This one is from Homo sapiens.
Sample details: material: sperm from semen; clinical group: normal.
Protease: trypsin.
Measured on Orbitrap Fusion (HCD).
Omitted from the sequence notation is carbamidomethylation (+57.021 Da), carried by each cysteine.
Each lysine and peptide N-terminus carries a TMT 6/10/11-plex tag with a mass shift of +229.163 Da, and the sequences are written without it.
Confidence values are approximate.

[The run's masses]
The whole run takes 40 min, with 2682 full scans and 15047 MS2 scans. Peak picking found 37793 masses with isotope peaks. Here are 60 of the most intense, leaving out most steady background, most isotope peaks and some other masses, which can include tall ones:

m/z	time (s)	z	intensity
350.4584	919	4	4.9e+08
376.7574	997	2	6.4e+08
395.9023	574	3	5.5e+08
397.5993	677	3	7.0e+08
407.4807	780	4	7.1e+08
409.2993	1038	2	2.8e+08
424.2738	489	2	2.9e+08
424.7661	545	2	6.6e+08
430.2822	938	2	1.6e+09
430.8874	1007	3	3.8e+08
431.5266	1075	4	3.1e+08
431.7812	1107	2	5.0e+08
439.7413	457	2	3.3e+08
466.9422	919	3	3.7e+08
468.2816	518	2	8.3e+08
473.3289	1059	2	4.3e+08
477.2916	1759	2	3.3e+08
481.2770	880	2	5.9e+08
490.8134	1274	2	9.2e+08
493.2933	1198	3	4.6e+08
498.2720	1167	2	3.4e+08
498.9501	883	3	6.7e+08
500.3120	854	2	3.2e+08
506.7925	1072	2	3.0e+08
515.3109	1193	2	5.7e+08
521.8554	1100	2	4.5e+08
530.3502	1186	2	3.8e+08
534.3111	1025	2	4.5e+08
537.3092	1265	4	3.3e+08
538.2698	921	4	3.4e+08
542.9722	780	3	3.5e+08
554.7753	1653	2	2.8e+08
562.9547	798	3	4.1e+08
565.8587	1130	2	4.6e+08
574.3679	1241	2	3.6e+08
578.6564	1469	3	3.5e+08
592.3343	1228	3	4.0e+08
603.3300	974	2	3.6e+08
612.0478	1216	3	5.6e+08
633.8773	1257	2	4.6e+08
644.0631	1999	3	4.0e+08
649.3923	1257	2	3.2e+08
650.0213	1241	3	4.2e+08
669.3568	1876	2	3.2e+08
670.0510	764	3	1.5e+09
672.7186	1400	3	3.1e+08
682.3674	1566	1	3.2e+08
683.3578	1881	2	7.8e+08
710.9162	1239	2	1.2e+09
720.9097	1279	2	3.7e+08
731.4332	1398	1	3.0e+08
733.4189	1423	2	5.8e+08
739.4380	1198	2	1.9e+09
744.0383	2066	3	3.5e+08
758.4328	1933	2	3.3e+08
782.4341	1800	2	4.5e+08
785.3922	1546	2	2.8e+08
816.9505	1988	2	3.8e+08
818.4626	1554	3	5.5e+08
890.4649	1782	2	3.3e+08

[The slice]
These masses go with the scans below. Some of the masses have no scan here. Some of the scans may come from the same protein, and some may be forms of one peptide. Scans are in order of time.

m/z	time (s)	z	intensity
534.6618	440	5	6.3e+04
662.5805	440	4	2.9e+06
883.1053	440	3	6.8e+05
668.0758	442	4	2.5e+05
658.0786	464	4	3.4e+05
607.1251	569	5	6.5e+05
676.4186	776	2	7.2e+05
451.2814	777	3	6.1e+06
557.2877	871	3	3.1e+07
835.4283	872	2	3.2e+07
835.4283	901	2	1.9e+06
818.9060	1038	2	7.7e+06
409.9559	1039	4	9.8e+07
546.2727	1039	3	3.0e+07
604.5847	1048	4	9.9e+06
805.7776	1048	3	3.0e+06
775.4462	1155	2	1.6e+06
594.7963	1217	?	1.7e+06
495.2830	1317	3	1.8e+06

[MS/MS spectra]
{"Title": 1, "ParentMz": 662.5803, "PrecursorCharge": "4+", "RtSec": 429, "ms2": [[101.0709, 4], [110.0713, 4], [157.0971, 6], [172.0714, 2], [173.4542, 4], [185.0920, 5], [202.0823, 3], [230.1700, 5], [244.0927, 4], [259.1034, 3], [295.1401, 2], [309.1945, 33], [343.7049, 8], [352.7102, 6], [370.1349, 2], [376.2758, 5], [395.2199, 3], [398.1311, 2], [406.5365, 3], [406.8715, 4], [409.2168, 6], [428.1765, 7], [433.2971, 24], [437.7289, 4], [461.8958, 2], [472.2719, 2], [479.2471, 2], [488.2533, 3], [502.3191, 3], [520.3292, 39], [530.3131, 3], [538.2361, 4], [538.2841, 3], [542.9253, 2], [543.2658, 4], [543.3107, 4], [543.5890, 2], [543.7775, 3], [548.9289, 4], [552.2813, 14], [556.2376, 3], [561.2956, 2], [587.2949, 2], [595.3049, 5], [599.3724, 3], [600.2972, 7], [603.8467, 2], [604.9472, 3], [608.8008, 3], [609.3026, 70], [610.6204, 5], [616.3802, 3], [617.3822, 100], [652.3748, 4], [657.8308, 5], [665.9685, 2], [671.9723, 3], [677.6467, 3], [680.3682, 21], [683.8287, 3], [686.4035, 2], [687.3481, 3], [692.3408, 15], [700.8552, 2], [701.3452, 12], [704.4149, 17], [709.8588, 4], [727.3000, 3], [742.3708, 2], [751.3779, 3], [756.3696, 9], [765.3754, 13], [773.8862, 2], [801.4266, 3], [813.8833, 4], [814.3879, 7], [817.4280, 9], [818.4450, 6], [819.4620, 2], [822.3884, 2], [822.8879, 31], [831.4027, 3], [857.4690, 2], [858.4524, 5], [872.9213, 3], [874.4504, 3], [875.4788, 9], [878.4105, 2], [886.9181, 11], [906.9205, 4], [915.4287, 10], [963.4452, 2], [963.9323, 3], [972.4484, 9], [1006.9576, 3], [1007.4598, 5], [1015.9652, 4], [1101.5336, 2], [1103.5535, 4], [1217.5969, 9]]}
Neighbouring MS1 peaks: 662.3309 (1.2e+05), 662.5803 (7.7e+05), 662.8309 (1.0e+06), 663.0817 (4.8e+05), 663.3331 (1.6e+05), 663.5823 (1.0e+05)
Peptide call: GGQAHHGTQNPSQDQGNSPSGK
Estimated confidence: 99%
Could also be: none found
Source protein: Semenogelin-2 (SEMG2, Q02383)
Annotation:
101.0709  Q immonium
110.0713  H immonium
157.0971  PS-CO internal
172.0714  GN internal
185.0920  PS internal
202.0823  NS internal
230.1700  cleaved tag
244.0927  QD internal
259.1034  GNS internal
309.1945  y4^2+
343.7049  y5-H2O^2+
352.7102  y5^2+
376.2758  y1
406.5365  b10^3+
406.8715  b10^3+ M+1
409.2168  b6^2+
428.1765  PSQD internal
433.2971  y2
437.7289  b7^2+
472.2719  b3
479.2471  b8-H2O^2+
488.2533  b8^2+
502.3191  y3-H2O
520.3292  y3
543.3107  b4
548.9289  b14^3+
552.2813  b9^2+
556.2376  PSQDQ internal
599.3724  y4-H2O
600.2972  b10-H2O^2+
609.3026  b10^2+
610.6204  b16^3+
617.3822  y4
652.3748  a5
657.8308  b11^2+
677.6467  b18^3+
680.3682  b5
686.4035  y5-H2O
692.3408  b12-H2O^2+
701.3452  b12^2+
704.4149  y5
756.3696  b13-H2O^2+
765.3754  b13^2+
801.4266  y6-NH3
813.8833  b14-H2O^2+
814.3879  b14-H2O^2+ M+1
817.4280  b6
822.8879  b14^2+
857.4690  y7-H2O
858.4524  y7-NH3
874.4504  b7
875.4788  y7
878.4105  b15-NH3^2+
886.9181  b15^2+
906.9205  b16-NH3^2+
915.4287  b16^2+
963.4452  b17-H2O^2+
963.9323  b17-NH3^2+
972.4484  b17^2+
1006.9576  b18-H2O^2+
1007.4598  b18-NH3^2+
1015.9652  b18^2+
1101.5336  y9-NH3
1103.5535  b9
1217.5969  b10

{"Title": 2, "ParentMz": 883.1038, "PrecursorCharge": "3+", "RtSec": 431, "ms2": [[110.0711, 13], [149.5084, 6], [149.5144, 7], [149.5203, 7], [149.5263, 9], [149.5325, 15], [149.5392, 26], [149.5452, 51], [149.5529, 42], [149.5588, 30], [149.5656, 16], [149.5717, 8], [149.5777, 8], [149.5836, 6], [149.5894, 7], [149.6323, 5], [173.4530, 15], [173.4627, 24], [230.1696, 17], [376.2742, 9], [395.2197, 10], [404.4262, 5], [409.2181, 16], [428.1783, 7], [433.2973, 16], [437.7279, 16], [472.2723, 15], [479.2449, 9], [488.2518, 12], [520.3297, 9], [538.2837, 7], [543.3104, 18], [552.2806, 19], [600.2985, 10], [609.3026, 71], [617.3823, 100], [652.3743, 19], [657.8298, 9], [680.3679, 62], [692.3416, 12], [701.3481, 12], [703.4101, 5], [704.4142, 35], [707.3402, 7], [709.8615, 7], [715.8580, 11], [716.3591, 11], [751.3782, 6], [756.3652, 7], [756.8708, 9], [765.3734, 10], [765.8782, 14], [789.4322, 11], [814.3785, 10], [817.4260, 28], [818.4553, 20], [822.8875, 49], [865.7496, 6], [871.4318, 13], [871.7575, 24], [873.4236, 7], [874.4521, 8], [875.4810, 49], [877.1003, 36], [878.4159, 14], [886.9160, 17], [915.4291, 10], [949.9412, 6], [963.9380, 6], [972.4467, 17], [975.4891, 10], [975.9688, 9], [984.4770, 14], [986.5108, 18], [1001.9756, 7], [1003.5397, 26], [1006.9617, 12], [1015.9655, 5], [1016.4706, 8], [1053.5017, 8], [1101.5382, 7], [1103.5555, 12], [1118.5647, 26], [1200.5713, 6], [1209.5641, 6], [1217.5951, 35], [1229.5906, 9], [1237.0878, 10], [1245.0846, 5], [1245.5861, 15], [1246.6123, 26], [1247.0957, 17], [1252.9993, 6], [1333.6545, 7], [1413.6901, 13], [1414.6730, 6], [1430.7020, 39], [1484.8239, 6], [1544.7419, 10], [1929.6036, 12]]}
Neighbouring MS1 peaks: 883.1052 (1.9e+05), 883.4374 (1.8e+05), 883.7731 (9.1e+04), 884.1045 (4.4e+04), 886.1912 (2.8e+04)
Same neutral mass as scan 1, in a different charge state and at about the same time. The peaks in common include that scan's b17^2+, b18^2+, y1, y2, y3, y4, y5 and y7.
Peptide call: GGQAHHGTQNPSQDQGNSPSGK
Estimated confidence: 99%
Could also be: none found
Source protein: Semenogelin-2 (SEMG2, Q02383)
Annotation:
110.0711  H immonium
230.1696  cleaved tag
376.2742  y1
409.2181  b6^2+
428.1783  PSQD internal
433.2973  y2
437.7279  b7^2+
472.2723  b3
479.2449  b8-H2O^2+
488.2518  b8^2+
520.3297  y3
543.3104  b4
552.2806  b9^2+
600.2985  b10-H2O^2+
609.3026  b10^2+
617.3823  y4
652.3743  a5
657.8298  b11^2+
680.3679  b5
692.3416  b12-H2O^2+
701.3481  b12^2+
704.4142  y5
707.3402  y12-NH3^2+
715.8580  y12^2+
716.3591  y12^2+ M+1
756.3652  b13-H2O^2+
756.8708  b13-H2O^2+ M+1
765.3734  b13^2+
765.8782  b13^2+ M+1
789.4322  a6
814.3785  b14-NH3^2+
817.4260  b6
818.4553  y6
822.8875  b14^2+
874.4521  b7
875.4810  y7
877.1003  prec-H2O^3+
886.9160  b15^2+
915.4291  b16^2+
963.9380  b17-NH3^2+
972.4467  b17^2+
975.4891  b8
984.4770  y17^2+
986.5108  y8-NH3
1003.5397  y8
1006.9617  b18-H2O^2+
1015.9655  b18^2+
1016.4706  b18^2+ M+1
1101.5382  y9-NH3
1103.5555  b9
1118.5647  y9
1200.5713  b10-NH3
1217.5951  b10
1229.5906  y10-NH3
1246.6123  y10
1333.6545  y11
1413.6901  y12-NH3
1430.7020  y12
1544.7419  y13

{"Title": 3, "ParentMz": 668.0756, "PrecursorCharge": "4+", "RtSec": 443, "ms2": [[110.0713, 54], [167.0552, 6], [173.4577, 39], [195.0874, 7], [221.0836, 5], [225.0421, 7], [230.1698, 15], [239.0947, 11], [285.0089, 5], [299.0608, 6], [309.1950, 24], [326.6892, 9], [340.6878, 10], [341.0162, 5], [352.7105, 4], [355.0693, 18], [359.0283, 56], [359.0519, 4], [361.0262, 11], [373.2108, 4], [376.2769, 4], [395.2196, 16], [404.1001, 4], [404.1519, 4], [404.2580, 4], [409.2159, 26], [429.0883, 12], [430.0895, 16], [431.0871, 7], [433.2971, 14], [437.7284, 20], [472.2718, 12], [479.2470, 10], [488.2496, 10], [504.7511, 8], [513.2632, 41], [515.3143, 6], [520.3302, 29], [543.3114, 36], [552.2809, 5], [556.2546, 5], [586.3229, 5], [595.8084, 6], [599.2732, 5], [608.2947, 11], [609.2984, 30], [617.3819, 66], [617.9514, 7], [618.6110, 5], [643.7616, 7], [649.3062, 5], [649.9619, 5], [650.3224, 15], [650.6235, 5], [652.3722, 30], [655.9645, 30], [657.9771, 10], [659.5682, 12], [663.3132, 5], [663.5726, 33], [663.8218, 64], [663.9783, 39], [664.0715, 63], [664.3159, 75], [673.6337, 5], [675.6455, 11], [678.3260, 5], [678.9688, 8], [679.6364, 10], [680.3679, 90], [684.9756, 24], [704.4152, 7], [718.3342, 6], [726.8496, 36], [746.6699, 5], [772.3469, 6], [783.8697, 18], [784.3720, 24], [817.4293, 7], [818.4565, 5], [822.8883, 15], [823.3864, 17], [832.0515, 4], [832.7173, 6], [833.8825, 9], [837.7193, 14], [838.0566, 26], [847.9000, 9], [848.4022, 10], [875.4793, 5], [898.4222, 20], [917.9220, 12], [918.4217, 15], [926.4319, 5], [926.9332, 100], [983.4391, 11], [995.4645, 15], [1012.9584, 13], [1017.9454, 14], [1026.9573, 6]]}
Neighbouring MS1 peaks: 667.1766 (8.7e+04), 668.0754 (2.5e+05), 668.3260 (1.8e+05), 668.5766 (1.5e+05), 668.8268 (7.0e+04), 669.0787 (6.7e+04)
Relative to scan 1, this peptide measures about 21.98 Da heavier. Recurring here: that scan's y1, y2, y3, y4, y4^2+, y5, y5^2+ and y7. Shifted by that mass, divided by the ion's charge: that scan's b14^2+ to 833.8825, b14^3+ to 556.2546, b16^3+ to 617.9514, b17^2+ to 983.4391, b18^2+ to 1026.9573.
Peptide call: GGQAHHGTQNPSQDQGNSPSGK plus a sodium ion in place of a proton (+21.982 Da), site not determined
Estimated confidence: 90%
Could also be: none found
Source protein: Semenogelin-2 (SEMG2, Q02383)
Annotation:
110.0713  H immonium
195.0874  HG internal
230.1698  cleaved tag
309.1950  y4^2+
340.6878  b5^2+
352.7105  y5^2+
376.2769  y1
409.2159  b6^2+
433.2971  y2
437.7284  b7^2+
472.2718  b3
479.2470  b8-H2O^2+
488.2496  b8^2+
515.3143  a4
520.3302  y3
543.3114  b4
552.2809  b9^2+
556.2546  b14^3+
609.2984  b10^2+
617.3819  y4
617.9514  b16^3+
652.3722  a5
655.9645  b17^3+
663.5726  prec-H2O^4+
663.8218  prec-NH3^4+
663.9783  y17^3+
664.0715  prec-NH3^4+ M+1
664.3159  y17^3+ M+1
678.3260  y11^2+
680.3679  b5
684.9756  b18^3+
704.4152  y5
718.3342  y12-NH3^2+
726.8496  y12^2+
783.8697  y13^2+
784.3720  y13^2+ M+1
817.4293  b6
818.4565  y6
833.8825  b14^2+
847.9000  y14^2+
848.4022  y14^2+ M+1
875.4793  y7
898.4222  y15^2+
918.4217  y16-NH3^2+
926.9332  y16^2+
983.4391  b17^2+
995.4645  y17^2+
1017.9454  b18-H2O^2+
1026.9573  b18^2+

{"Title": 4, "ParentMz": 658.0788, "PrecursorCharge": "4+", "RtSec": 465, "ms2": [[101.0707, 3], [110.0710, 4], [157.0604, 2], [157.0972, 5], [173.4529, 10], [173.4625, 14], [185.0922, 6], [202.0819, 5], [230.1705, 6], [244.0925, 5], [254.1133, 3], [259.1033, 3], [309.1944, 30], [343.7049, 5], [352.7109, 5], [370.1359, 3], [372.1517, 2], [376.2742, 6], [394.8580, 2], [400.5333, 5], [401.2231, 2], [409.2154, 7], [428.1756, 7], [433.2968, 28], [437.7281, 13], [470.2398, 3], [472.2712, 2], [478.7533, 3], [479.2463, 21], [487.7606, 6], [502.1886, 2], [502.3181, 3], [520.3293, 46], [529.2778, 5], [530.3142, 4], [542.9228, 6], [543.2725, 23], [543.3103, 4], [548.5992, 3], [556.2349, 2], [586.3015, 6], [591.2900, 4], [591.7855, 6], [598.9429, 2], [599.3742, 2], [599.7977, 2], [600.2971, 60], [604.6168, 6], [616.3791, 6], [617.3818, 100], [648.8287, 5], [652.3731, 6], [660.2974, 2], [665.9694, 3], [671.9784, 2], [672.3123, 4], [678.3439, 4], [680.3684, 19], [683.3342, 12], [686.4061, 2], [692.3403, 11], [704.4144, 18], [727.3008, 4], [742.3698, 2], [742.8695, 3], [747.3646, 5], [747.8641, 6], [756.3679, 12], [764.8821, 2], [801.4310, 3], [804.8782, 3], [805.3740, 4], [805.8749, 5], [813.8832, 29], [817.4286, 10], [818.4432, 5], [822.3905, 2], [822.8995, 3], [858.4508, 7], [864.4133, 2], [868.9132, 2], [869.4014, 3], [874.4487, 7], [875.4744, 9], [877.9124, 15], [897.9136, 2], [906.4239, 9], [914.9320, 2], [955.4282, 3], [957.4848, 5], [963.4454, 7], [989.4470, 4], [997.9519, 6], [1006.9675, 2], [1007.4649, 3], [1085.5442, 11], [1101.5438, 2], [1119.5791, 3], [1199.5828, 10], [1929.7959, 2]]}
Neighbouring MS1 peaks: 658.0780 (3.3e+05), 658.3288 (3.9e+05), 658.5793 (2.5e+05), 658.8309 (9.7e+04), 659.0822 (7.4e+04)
Compared with scan 2, the neutral mass is about 18.00 Da lighter. The peaks in common include scan 2's b7, b7^2+, y1, y2, y3, y4, y5 and y7. Shifted by that mass, divided by the ion's charge: scan 2's b8 to 957.4848, b8^2+ to 479.2463, b9 to 1085.5442, b9^2+ to 543.2725, b10 to 1199.5828.
Peptide call: GGQAHHGT(-18.01)QNPSQDQGNSPSGK
Estimated confidence: 90%
Could also be: none found
Source protein: Semenogelin-2 (SEMG2, Q02383)
Annotation:
101.0707  Q immonium
110.0710  H immonium
157.0972  PS-CO internal
185.0922  PS internal
202.0819  NS internal
230.1705  cleaved tag
244.0925  QD internal
259.1033  GNS internal
309.1944  y4^2+
343.7049  y5-H2O^2+
352.7109  y5^2+
372.1517  QDQ internal
376.2742  y1
400.5333  b10^3+
401.2231  y6-NH3^2+
409.2154  b6^2+
428.1756  PSQD internal
433.2968  y2
437.7281  b7^2+
470.2398  b8-H2O^2+
472.2712  b3
479.2463  b8^2+
502.3181  y3-H2O
520.3293  y3
542.9228  b14^3+
543.2725  b9^2+
543.3103  b4
556.2349  PSQDQ internal
591.2900  b10-H2O^2+
591.7855  b10-NH3^2+
599.3742  y4-H2O
600.2971  b10^2+
604.6168  b16^3+
617.3818  y4
648.8287  b11^2+
652.3731  a5
680.3684  b5
683.3342  b12-H2O^2+
686.4061  y5-H2O
692.3403  b12^2+
704.4144  y5
747.3646  b13-H2O^2+
747.8641  b13-H2O^2+ M+1
756.3679  b13^2+
801.4310  y6-NH3
804.8782  b14-H2O^2+
805.3740  b14-NH3^2+
805.8749  b14-NH3^2+ M+1
813.8832  b14^2+
817.4286  b6
858.4508  y7-NH3
868.9132  b15-H2O^2+
869.4014  b15-NH3^2+
874.4487  b7
875.4744  y7
877.9124  b15^2+
897.9136  b16-NH3^2+
906.4239  b16^2+
957.4848  b8
963.4454  b17^2+
997.9519  b18-H2O^2+
1006.9675  b18^2+
1007.4649  b18^2+ M+1
1085.5442  b9
1101.5438  y9-NH3
1199.5828  b10

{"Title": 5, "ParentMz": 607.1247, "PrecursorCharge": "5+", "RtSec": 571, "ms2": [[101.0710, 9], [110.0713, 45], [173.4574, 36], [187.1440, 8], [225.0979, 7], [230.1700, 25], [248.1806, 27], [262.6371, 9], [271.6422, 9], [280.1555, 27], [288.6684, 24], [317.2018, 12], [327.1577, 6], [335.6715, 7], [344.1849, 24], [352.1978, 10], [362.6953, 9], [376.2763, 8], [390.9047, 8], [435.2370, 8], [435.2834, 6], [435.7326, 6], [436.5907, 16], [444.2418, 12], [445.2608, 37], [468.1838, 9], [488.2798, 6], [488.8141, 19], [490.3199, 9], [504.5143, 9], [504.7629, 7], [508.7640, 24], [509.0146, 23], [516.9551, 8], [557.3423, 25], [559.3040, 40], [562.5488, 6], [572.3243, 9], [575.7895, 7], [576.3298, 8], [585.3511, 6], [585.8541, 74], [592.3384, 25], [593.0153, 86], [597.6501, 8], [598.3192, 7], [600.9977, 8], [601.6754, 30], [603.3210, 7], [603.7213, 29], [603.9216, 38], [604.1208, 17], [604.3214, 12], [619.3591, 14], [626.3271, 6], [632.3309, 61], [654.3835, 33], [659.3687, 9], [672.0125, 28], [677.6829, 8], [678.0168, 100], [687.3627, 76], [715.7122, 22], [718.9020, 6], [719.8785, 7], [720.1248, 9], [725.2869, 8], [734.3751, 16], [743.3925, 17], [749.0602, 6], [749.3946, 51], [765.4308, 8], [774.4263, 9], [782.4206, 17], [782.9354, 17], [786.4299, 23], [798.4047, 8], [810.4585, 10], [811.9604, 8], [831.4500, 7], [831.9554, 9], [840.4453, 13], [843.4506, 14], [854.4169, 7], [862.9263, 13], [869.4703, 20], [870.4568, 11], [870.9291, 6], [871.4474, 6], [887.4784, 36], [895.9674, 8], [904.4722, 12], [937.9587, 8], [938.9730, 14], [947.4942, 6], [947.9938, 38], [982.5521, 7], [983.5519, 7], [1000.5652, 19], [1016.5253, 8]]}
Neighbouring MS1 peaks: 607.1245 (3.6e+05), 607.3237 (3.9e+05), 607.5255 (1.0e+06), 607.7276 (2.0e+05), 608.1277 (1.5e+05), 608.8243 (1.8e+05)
Peptide call: SQNQVTIHSQDQEHGHKENK
Estimated confidence: 99%
Could also be: none found
Source protein: Semenogelin-2 (SEMG2, Q02383)
Annotation:
101.0710  Q immonium
110.0713  H immonium
225.0979  HS internal
230.1700  cleaved tag
317.2018  b1
352.1978  TIH internal
376.2763  y1
390.9047  y6^3+
436.5907  y7^3+
445.2608  b2
468.1838  HSQD internal
488.8141  y4^2+
490.3199  y2
557.3423  y5^2+
559.3040  b3
585.8541  y6^2+
603.3210  y11^3+
603.7213  prec-NH3^5+
603.9216  prec-NH3^5+ M+1
604.1208  prec-NH3^5+ M+2
604.3214  b9-NH3^2+
619.3591  y3
632.3309  y12^3+
654.3835  y7^2+
659.3687  a4
678.0168  y13^3+
687.3627  b4
715.7122  y14^3+
718.9020  y8^2+
734.3751  b11^2+
749.3946  y15^3+
774.4263  y9-NH3^2+
782.4206  y16^3+
782.9354  y9^2+
786.4299  b5
798.4047  b12^2+
831.4500  y10-H2O^2+
831.9554  y10-H2O^2+ M+1
840.4453  y10^2+
854.4169  b13-NH3^2+
862.9263  b13^2+
869.4703  b6-H2O
870.4568  b6-NH3
887.4784  b6
895.9674  y11-NH3^2+
904.4722  y11^2+
947.9938  y12^2+
982.5521  b7-H2O
983.5519  b7-H2O M+1
1000.5652  b7
1016.5253  y13^2+

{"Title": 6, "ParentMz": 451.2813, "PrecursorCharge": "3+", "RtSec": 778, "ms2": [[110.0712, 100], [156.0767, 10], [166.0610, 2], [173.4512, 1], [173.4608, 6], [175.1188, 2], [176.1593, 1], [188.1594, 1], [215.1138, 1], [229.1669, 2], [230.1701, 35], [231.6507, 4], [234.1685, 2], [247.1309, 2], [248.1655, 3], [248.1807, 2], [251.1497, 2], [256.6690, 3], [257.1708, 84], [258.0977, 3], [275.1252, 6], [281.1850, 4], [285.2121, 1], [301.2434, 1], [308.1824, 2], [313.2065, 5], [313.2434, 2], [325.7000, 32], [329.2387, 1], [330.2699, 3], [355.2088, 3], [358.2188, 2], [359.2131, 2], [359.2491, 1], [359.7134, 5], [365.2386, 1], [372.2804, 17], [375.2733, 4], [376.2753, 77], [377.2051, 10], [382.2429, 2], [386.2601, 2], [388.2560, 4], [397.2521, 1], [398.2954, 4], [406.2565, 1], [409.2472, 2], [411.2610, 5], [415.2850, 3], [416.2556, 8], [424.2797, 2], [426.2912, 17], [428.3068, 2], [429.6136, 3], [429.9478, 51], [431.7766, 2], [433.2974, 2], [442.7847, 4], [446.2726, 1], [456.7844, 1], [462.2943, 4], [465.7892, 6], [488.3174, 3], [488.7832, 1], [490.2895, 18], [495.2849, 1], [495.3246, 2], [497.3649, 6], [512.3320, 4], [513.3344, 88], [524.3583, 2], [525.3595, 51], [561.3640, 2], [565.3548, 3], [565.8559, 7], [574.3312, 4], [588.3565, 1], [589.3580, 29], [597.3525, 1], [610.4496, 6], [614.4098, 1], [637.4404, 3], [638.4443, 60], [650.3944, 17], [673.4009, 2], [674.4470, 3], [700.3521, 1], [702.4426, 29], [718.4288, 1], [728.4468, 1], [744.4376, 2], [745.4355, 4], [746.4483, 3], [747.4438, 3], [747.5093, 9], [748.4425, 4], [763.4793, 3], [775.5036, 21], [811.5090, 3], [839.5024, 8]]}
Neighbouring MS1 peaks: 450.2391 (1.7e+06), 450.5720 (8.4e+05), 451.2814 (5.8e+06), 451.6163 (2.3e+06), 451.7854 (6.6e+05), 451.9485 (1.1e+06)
Peptide call: M(+15.99)IVIHHK
Estimated confidence: 99%
Could also be: none found
Source protein: Semenogelin-2 (SEMG2, Q02383)
Annotation:
110.0712  H immonium
230.1701  cleaved tag
247.1309  HH-CO internal
251.1497  IH internal
257.1708  y2^2+
275.1252  HH internal
325.7000  y3^2+
359.2491  y1-NH3
376.2753  y1
377.2051  b1
382.2429  y4^2+
426.2912  b2-CH4SO
429.9478  prec-CH4SO^3+
431.7766  y5^2+
462.2943  a2
488.3174  y6^2+
488.7832  b6^2+
490.2895  b2
495.3246  y2-H2O
513.3344  y2
525.3595  b3-CH4SO
561.3640  a3
589.3580  b3
638.4443  b4-CH4SO
650.3944  y3
674.4470  a4
702.4426  b4
746.4483  y4-NH3
763.4793  y4
775.5036  b5-CH4SO
811.5090  a5
839.5024  b5

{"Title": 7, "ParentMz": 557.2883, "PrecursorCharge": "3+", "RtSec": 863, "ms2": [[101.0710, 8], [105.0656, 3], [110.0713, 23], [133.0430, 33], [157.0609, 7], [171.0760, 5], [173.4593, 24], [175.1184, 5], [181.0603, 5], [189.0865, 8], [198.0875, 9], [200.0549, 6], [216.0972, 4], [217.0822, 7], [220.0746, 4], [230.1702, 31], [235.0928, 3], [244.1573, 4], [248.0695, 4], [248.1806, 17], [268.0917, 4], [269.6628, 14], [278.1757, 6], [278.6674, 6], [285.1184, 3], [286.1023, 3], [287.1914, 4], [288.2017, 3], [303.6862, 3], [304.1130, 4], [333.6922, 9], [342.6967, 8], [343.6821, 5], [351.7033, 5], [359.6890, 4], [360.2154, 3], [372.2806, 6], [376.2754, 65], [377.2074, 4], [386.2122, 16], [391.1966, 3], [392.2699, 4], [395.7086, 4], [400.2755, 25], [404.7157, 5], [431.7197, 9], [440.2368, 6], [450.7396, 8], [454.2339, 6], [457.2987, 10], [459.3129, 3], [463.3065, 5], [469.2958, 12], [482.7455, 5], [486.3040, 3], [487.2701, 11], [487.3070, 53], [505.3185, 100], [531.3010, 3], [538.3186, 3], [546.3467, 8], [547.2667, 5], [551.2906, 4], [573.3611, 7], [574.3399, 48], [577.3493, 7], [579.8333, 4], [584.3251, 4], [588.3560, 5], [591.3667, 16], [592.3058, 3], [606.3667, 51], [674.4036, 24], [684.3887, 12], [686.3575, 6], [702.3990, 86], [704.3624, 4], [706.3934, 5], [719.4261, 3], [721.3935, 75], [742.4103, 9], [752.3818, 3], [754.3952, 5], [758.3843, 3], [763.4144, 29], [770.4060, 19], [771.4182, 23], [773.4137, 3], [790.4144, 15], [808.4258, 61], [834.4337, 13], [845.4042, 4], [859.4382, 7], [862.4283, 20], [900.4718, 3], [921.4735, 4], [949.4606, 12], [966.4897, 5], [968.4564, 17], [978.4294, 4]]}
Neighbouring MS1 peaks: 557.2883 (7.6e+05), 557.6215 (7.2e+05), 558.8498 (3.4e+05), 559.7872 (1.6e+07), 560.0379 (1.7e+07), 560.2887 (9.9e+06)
Peptide call: GLSSQCSN(+0.98)TEK
Estimated confidence: 99%
Could also be: none found
Source protein: Semenogelin-2 (SEMG2, Q02383)
Annotation:
101.0710  Q immonium
133.0430  C(cam) immonium
189.0865  N(+0.98)T-CO internal
198.0875  SQ-H2O internal
216.0972  SQ internal
217.0822  N(+0.98)T internal
220.0746  CS-CO internal
230.1702  cleaved tag
244.1573  y2-H2O^2+
248.0695  CS internal
286.1023  SN(+0.98)T-H2O internal
287.1914  b1
303.6862  y3^2+
304.1130  SN(+0.98)T internal
372.2806  a2
376.2754  y1
395.7086  y5-H2O^2+
400.2755  b2
404.7157  y5^2+
459.3129  a3
469.2958  b3-H2O
487.3070  b3
505.3185  y2
546.3467  a4
574.3399  b4
588.3560  y3-H2O
606.3667  y3
674.4036  a5
684.3887  b5-H2O
702.3990  b5
704.3624  y4-NH3
721.3935  y4
790.4144  y5-H2O
808.4258  y5
834.4337  a6
845.4042  b6-NH3
862.4283  b6
949.4606  b7
968.4564  y6

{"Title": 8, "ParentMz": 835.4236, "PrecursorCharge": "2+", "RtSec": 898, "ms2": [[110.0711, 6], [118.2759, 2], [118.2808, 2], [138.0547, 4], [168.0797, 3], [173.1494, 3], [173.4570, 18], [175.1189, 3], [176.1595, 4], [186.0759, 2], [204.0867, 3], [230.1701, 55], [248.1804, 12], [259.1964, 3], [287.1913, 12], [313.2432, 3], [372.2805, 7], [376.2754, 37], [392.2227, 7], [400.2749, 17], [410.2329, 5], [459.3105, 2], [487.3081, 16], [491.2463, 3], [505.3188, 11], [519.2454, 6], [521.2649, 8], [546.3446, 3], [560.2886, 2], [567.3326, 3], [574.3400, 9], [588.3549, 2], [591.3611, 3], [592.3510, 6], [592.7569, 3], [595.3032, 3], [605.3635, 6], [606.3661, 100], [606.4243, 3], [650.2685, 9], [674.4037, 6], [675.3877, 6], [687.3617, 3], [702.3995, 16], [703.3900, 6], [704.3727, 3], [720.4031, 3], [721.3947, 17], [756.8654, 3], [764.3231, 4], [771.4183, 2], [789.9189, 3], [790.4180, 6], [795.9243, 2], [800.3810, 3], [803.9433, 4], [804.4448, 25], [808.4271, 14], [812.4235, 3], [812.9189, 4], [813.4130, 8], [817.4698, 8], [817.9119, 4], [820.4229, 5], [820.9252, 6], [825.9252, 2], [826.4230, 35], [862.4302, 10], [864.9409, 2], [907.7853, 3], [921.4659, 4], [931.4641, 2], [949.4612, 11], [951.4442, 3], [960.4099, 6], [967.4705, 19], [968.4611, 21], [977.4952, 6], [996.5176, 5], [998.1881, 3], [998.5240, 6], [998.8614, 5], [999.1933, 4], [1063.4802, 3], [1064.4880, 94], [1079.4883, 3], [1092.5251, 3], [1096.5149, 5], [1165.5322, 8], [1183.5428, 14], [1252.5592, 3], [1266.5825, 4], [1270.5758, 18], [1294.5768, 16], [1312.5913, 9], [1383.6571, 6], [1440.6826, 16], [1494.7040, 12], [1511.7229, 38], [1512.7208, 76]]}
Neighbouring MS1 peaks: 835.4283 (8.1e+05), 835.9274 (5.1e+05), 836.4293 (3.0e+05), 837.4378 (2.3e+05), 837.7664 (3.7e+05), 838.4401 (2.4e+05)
The same neutral mass as scan 7, at another charge. Recurring here: that scan's b6, b7, y1, y2, y3, y4, y5 and y6.
Peptide call: GLSSQCSN(+0.98)TEK
Estimated confidence: 99%
Could also be: none found
Source protein: Semenogelin-2 (SEMG2, Q02383)
Annotation:
230.1701  cleaved tag
259.1964  a1
287.1913  b1
372.2805  a2
376.2754  y1
400.2749  b2
459.3105  a3
487.3081  b3
505.3188  y2
546.3446  a4
574.3400  b4
588.3549  y3-H2O
606.3661  y3
674.4037  a5
702.3995  b5
704.3727  y4-NH3
721.3947  y4
790.4180  y5-H2O
808.4271  y5
826.4230  prec-H2O^2+
862.4302  b6
921.4659  a7
949.4612  b7
968.4611  y6
1064.4880  b8
1079.4883  y7-NH3
1096.5149  y7
1165.5322  b9
1183.5428  y8
1252.5592  y9-H2O
1266.5825  a10
1270.5758  y9
1294.5768  b10
1383.6571  y10

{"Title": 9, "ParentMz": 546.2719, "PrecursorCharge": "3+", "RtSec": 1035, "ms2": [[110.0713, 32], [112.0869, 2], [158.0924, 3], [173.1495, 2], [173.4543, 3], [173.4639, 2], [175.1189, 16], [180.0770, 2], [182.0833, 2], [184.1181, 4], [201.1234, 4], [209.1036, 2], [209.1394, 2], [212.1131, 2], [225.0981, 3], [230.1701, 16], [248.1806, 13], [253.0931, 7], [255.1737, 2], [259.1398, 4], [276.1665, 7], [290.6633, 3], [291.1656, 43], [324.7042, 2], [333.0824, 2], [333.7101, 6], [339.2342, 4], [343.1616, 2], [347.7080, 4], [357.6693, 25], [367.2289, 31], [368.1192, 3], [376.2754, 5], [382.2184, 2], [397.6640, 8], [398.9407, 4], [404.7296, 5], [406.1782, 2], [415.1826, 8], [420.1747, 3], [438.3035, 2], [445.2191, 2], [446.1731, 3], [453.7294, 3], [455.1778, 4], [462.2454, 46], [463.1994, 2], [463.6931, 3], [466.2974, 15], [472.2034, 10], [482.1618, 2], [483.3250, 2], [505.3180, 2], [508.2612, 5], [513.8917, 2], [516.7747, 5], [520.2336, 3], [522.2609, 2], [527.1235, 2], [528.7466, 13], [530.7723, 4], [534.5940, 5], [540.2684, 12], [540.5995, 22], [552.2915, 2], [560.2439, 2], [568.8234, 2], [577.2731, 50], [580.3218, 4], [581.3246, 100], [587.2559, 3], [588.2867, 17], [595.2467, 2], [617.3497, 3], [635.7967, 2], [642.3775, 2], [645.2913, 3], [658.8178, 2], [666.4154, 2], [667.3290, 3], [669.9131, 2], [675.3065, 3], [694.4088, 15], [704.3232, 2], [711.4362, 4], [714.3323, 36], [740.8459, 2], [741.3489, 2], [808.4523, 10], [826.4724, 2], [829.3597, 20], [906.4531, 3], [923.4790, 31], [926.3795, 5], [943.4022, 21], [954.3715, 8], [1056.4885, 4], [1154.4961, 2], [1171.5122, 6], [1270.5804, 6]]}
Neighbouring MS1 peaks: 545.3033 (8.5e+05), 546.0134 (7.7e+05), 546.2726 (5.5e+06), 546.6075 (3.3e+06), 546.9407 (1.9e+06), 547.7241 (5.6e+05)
Peptide call: HVDINDHDWTR
Estimated confidence: 99%
Could also be: none found
Source protein: Semenogelin-2 (SEMG2, Q02383)
Annotation:
110.0713  H immonium
112.0869  R-NH3 immonium
158.0924  y1-NH3
175.1189  y1
184.1181  b1^2+
225.0981  DH-CO internal
230.1701  cleaved tag
253.0931  DH internal
259.1398  y2-NH3
276.1665  y2
291.1656  b3^2+
339.2342  a1
343.1616  DIN internal
347.7080  b4^2+
357.6693  y5^2+
367.2289  b1
368.1192  DHD internal
404.7296  b5^2+
406.1782  y6-H2O^2+
415.1826  y6^2+
438.3035  a2
445.2191  y3-NH3
453.7294  b6-NH3^2+
462.2454  y3
463.1994  y7-H2O^2+
463.6931  y7-NH3^2+
466.2974  b2
472.2034  y7^2+
482.1618  NDHD internal
520.2336  y8-NH3^2+
522.2609  b7-NH3^2+
528.7466  y8^2+
530.7723  b7^2+
540.2684  prec-H2O^3+
540.5995  prec-NH3^3+
560.2439  y4-NH3
577.2731  y4
581.3246  b3
588.2867  b8^2+
635.7967  y10^2+
666.4154  a4
694.4088  b4
714.3323  y5
808.4523  b5
829.3597  y6
906.4531  b6-NH3
923.4790  b6
926.3795  y7-NH3
943.4022  y7
1056.4885  y8
1154.4961  y9-NH3
1171.5122  y9
1270.5804  y10

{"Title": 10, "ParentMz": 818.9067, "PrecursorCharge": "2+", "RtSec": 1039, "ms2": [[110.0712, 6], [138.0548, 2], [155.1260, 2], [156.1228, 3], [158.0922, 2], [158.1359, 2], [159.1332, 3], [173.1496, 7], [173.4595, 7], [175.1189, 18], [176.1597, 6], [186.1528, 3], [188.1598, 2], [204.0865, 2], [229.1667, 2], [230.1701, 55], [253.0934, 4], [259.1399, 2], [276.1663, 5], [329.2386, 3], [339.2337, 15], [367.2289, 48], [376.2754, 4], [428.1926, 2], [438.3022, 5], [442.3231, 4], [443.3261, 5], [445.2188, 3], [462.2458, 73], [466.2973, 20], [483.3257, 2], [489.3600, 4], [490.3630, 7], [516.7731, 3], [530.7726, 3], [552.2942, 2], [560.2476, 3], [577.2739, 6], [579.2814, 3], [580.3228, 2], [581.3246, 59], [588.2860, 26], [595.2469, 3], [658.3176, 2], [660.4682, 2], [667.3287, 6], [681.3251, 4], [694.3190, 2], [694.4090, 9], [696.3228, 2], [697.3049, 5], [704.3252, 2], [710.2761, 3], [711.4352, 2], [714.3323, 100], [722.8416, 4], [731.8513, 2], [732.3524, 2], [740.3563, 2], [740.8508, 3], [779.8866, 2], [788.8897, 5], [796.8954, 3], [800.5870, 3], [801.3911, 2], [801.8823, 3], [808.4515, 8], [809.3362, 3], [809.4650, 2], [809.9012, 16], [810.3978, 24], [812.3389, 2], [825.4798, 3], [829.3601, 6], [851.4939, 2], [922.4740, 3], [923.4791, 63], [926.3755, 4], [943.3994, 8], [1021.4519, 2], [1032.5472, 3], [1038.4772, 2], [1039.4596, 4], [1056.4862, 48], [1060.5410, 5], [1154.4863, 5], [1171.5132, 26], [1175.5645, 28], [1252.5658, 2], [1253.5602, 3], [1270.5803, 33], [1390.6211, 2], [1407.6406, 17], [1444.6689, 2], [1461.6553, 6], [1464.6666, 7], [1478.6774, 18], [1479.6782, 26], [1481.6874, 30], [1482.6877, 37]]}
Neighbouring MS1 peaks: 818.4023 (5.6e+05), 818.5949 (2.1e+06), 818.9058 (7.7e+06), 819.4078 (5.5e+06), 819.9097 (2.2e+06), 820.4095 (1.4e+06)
Same neutral mass as scan 9, at another charge and at about the same time. The peaks in common include scan 9's y3, y4, y5, y6, y7, y8, y9 and y10.
Peptide call: HVDINDHDWTR
Estimated confidence: 99%
Could also be: none found
Source protein: Semenogelin-2 (SEMG2, Q02383)
Annotation:
110.0712  H immonium
158.0922  y1-NH3
175.1189  y1
230.1701  cleaved tag
253.0934  DH internal
259.1399  y2-NH3
276.1663  y2
339.2337  a1
367.2289  b1
438.3022  a2
445.2188  y3-NH3
462.2458  y3
466.2973  b2
530.7726  b7^2+
560.2476  y4-NH3
577.2739  y4
579.2814  b8-H2O^2+
581.3246  b3
588.2860  b8^2+
681.3251  b9^2+
694.4090  b4
696.3228  y5-H2O
697.3049  y5-NH3
714.3323  y5
722.8416  b10-H2O^2+
731.8513  b10^2+
732.3524  b10^2+ M+1
808.4515  b5
809.9012  prec-H2O^2+
810.3978  prec-NH3^2+
812.3389  y6-NH3
829.3601  y6
923.4791  b6
926.3755  y7-NH3
943.3994  y7
1032.5472  a7
1038.4772  y8-H2O
1039.4596  y8-NH3
1056.4862  y8
1060.5410  b7
1154.4863  y9-NH3
1171.5132  y9
1175.5645  b8
1252.5658  y10-H2O
1253.5602  y10-NH3
1270.5803  y10
1444.6689  b10-H2O

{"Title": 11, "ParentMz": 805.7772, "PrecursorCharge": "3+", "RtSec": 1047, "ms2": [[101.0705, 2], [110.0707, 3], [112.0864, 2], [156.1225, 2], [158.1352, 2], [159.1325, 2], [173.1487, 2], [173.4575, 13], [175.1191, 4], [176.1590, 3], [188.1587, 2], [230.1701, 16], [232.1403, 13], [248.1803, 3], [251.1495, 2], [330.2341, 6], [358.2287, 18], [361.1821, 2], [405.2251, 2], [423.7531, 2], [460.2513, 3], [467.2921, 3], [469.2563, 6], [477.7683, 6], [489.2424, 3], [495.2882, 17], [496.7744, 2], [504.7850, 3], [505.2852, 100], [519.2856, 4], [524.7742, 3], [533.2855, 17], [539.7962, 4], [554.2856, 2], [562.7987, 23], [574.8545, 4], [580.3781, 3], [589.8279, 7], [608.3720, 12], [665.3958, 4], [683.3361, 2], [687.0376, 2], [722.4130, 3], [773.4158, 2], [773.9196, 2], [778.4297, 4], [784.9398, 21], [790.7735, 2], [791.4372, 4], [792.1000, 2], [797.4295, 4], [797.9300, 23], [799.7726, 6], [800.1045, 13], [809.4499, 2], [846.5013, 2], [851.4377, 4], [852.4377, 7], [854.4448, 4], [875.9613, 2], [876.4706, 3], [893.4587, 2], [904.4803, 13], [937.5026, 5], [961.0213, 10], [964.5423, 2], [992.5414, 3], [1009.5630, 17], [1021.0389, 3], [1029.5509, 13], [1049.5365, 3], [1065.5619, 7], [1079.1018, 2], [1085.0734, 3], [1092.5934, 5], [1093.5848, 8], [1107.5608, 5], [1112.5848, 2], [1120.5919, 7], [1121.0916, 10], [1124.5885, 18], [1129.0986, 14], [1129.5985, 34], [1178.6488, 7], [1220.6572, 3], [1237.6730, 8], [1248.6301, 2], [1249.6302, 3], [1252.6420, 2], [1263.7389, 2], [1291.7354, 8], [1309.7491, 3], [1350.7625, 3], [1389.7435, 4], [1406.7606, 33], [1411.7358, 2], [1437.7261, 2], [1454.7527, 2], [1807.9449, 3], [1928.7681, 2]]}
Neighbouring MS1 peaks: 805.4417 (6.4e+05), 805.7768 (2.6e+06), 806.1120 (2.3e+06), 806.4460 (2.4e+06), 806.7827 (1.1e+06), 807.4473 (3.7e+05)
Peptide call: QHLGGSQQLLN(+0.98)YKQEGR
Estimated confidence: 99%
Could also be: none found
Source protein: Semenogelin-2 (SEMG2, Q02383)
Annotation:
101.0705  Q immonium
110.0707  H immonium
112.0864  R-NH3 immonium
175.1191  y1
230.1701  cleaved tag
232.1403  y2
251.1495  HL internal
330.2341  a1
358.2287  b1
361.1821  y3
405.2251  b6^2+
423.7531  y5^2+
460.2513  b7-H2O^2+
467.2921  a2
469.2563  b7^2+
489.2424  y4
495.2882  b2
496.7744  y6-NH3^2+
505.2852  y6^2+
524.7742  b8-NH3^2+
533.2855  b8^2+
554.2856  y7-NH3^2+
562.7987  y7^2+
580.3781  a3
589.8279  b9^2+
608.3720  b3
665.3958  b4
722.4130  b5
778.4297  YKQE internal
791.4372  b6-H2O
799.7726  prec-H2O^3+
800.1045  prec-NH3^3+
809.4499  b6
846.5013  y5
875.9613  y13^2+
876.4706  y13^2+ M+1
904.4803  y14^2+
937.5026  b7
961.0213  y15^2+
992.5414  y6-NH3
1009.5630  y6
1021.0389  y16-NH3^2+
1029.5509  y16^2+
1065.5619  b8
1092.5934  b15^2+
1107.5608  y7-NH3
1112.5848  b16-NH3^2+
1124.5885  y7
1178.6488  b9
1220.6572  y8-NH3
1237.6730  y8
1263.7389  a10
1291.7354  b10
1350.7625  y9
1389.7435  b11-NH3
1406.7606  b11
1807.9449  y14

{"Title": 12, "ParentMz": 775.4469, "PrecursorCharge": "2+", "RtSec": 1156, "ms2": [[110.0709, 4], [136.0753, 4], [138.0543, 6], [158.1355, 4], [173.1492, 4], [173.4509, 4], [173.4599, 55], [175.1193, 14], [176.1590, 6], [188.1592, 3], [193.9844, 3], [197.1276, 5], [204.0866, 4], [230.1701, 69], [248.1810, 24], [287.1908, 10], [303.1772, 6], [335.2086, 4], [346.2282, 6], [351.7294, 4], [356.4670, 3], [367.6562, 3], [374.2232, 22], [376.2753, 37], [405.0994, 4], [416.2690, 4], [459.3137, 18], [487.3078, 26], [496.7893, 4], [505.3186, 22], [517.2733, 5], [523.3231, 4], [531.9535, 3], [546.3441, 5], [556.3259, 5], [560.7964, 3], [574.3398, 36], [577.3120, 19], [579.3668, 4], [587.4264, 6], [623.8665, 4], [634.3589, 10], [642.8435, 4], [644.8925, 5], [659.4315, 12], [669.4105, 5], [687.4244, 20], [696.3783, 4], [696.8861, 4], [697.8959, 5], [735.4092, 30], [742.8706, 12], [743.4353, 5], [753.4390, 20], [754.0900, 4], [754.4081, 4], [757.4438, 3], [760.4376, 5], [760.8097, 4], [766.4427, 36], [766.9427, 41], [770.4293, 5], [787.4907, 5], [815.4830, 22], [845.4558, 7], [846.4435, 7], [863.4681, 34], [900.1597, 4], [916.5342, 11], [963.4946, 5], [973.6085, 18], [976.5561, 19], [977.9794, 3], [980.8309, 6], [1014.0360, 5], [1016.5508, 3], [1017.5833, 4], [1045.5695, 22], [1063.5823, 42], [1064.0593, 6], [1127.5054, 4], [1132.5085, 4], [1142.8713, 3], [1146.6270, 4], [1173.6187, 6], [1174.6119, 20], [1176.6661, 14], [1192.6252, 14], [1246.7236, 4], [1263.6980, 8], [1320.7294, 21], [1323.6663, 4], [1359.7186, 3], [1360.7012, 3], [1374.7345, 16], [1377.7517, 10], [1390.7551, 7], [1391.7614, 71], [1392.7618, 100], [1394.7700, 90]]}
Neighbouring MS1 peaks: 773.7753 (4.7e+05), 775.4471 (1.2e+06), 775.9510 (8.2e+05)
Peptide call: GSISIQTEEK
Estimated confidence: 99%
Could also be: none found
Source protein: Semenogelin-2 (SEMG2, Q02383)
Annotation:
230.1701  cleaved tag
287.1908  b1
346.2282  a2
374.2232  b2
376.2753  y1
459.3137  a3
487.3078  b3
505.3186  y2
546.3441  a4
556.3259  b4-H2O
574.3398  b4
634.3589  y3
659.4315  a5
669.4105  b5-H2O
687.4244  b5
735.4092  y4
766.4427  prec-H2O^2+
766.9427  prec-H2O^2+ M+1
787.4907  a6
815.4830  b6
845.4558  y5-H2O
846.4435  y5-NH3
863.4681  y5
916.5342  b7
976.5561  y6
1017.5833  a8
1045.5695  b8
1063.5823  y7
1146.6270  a9
1174.6119  b9
1176.6661  y8
1263.6980  y9

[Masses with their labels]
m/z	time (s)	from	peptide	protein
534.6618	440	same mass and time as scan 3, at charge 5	GGQAHHGTQNPSQDQGNSPSGK + a sodium ion in place of a proton (+21.982 Da) (site open)	SEMG2
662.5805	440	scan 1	GGQAHHGTQNPSQDQGNSPSGK	SEMG2
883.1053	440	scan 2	GGQAHHGTQNPSQDQGNSPSGK	SEMG2
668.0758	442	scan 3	GGQAHHGTQNPSQDQGNSPSGK and a sodium ion in place of a proton (+21.982 Da), position not fixed by the fragments	SEMG2
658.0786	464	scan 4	GGQAHHGT(-18.01)QNPSQDQGNSPSGK	SEMG2
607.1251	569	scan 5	SQNQVTIHSQDQEHGHKENK	SEMG2
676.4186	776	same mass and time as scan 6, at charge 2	M(+15.99)IVIHHK	SEMG2
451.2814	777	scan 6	M(+15.99)IVIHHK	SEMG2
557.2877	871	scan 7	GLSSQCSN(+0.98)TEK	SEMG2
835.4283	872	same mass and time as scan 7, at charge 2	GLSSQCSN(+0.98)TEK	SEMG2
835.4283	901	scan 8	GLSSQCSN(+0.98)TEK	SEMG2
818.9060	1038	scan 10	HVDINDHDWTR	SEMG2
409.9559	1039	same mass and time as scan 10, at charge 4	HVDINDHDWTR	SEMG2
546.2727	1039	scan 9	HVDINDHDWTR	SEMG2
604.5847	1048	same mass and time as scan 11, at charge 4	QHLGGSQQLLN(+0.98)YKQEGR	SEMG2
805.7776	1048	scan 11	QHLGGSQQLLN(+0.98)YKQEGR	SEMG2
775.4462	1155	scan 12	GSISIQTEEK	SEMG2
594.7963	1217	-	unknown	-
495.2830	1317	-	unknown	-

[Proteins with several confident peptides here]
- Scans 1, 2, 3, 4, 5, 6, 7, 8, 9, 10, 11 and 12: 7 peptides of Semenogelin-2 (SEMG2, Q02383). These scans cover residues 70-80, 98-114, 125-164, 312-321 and 326-345 of its 582 residues.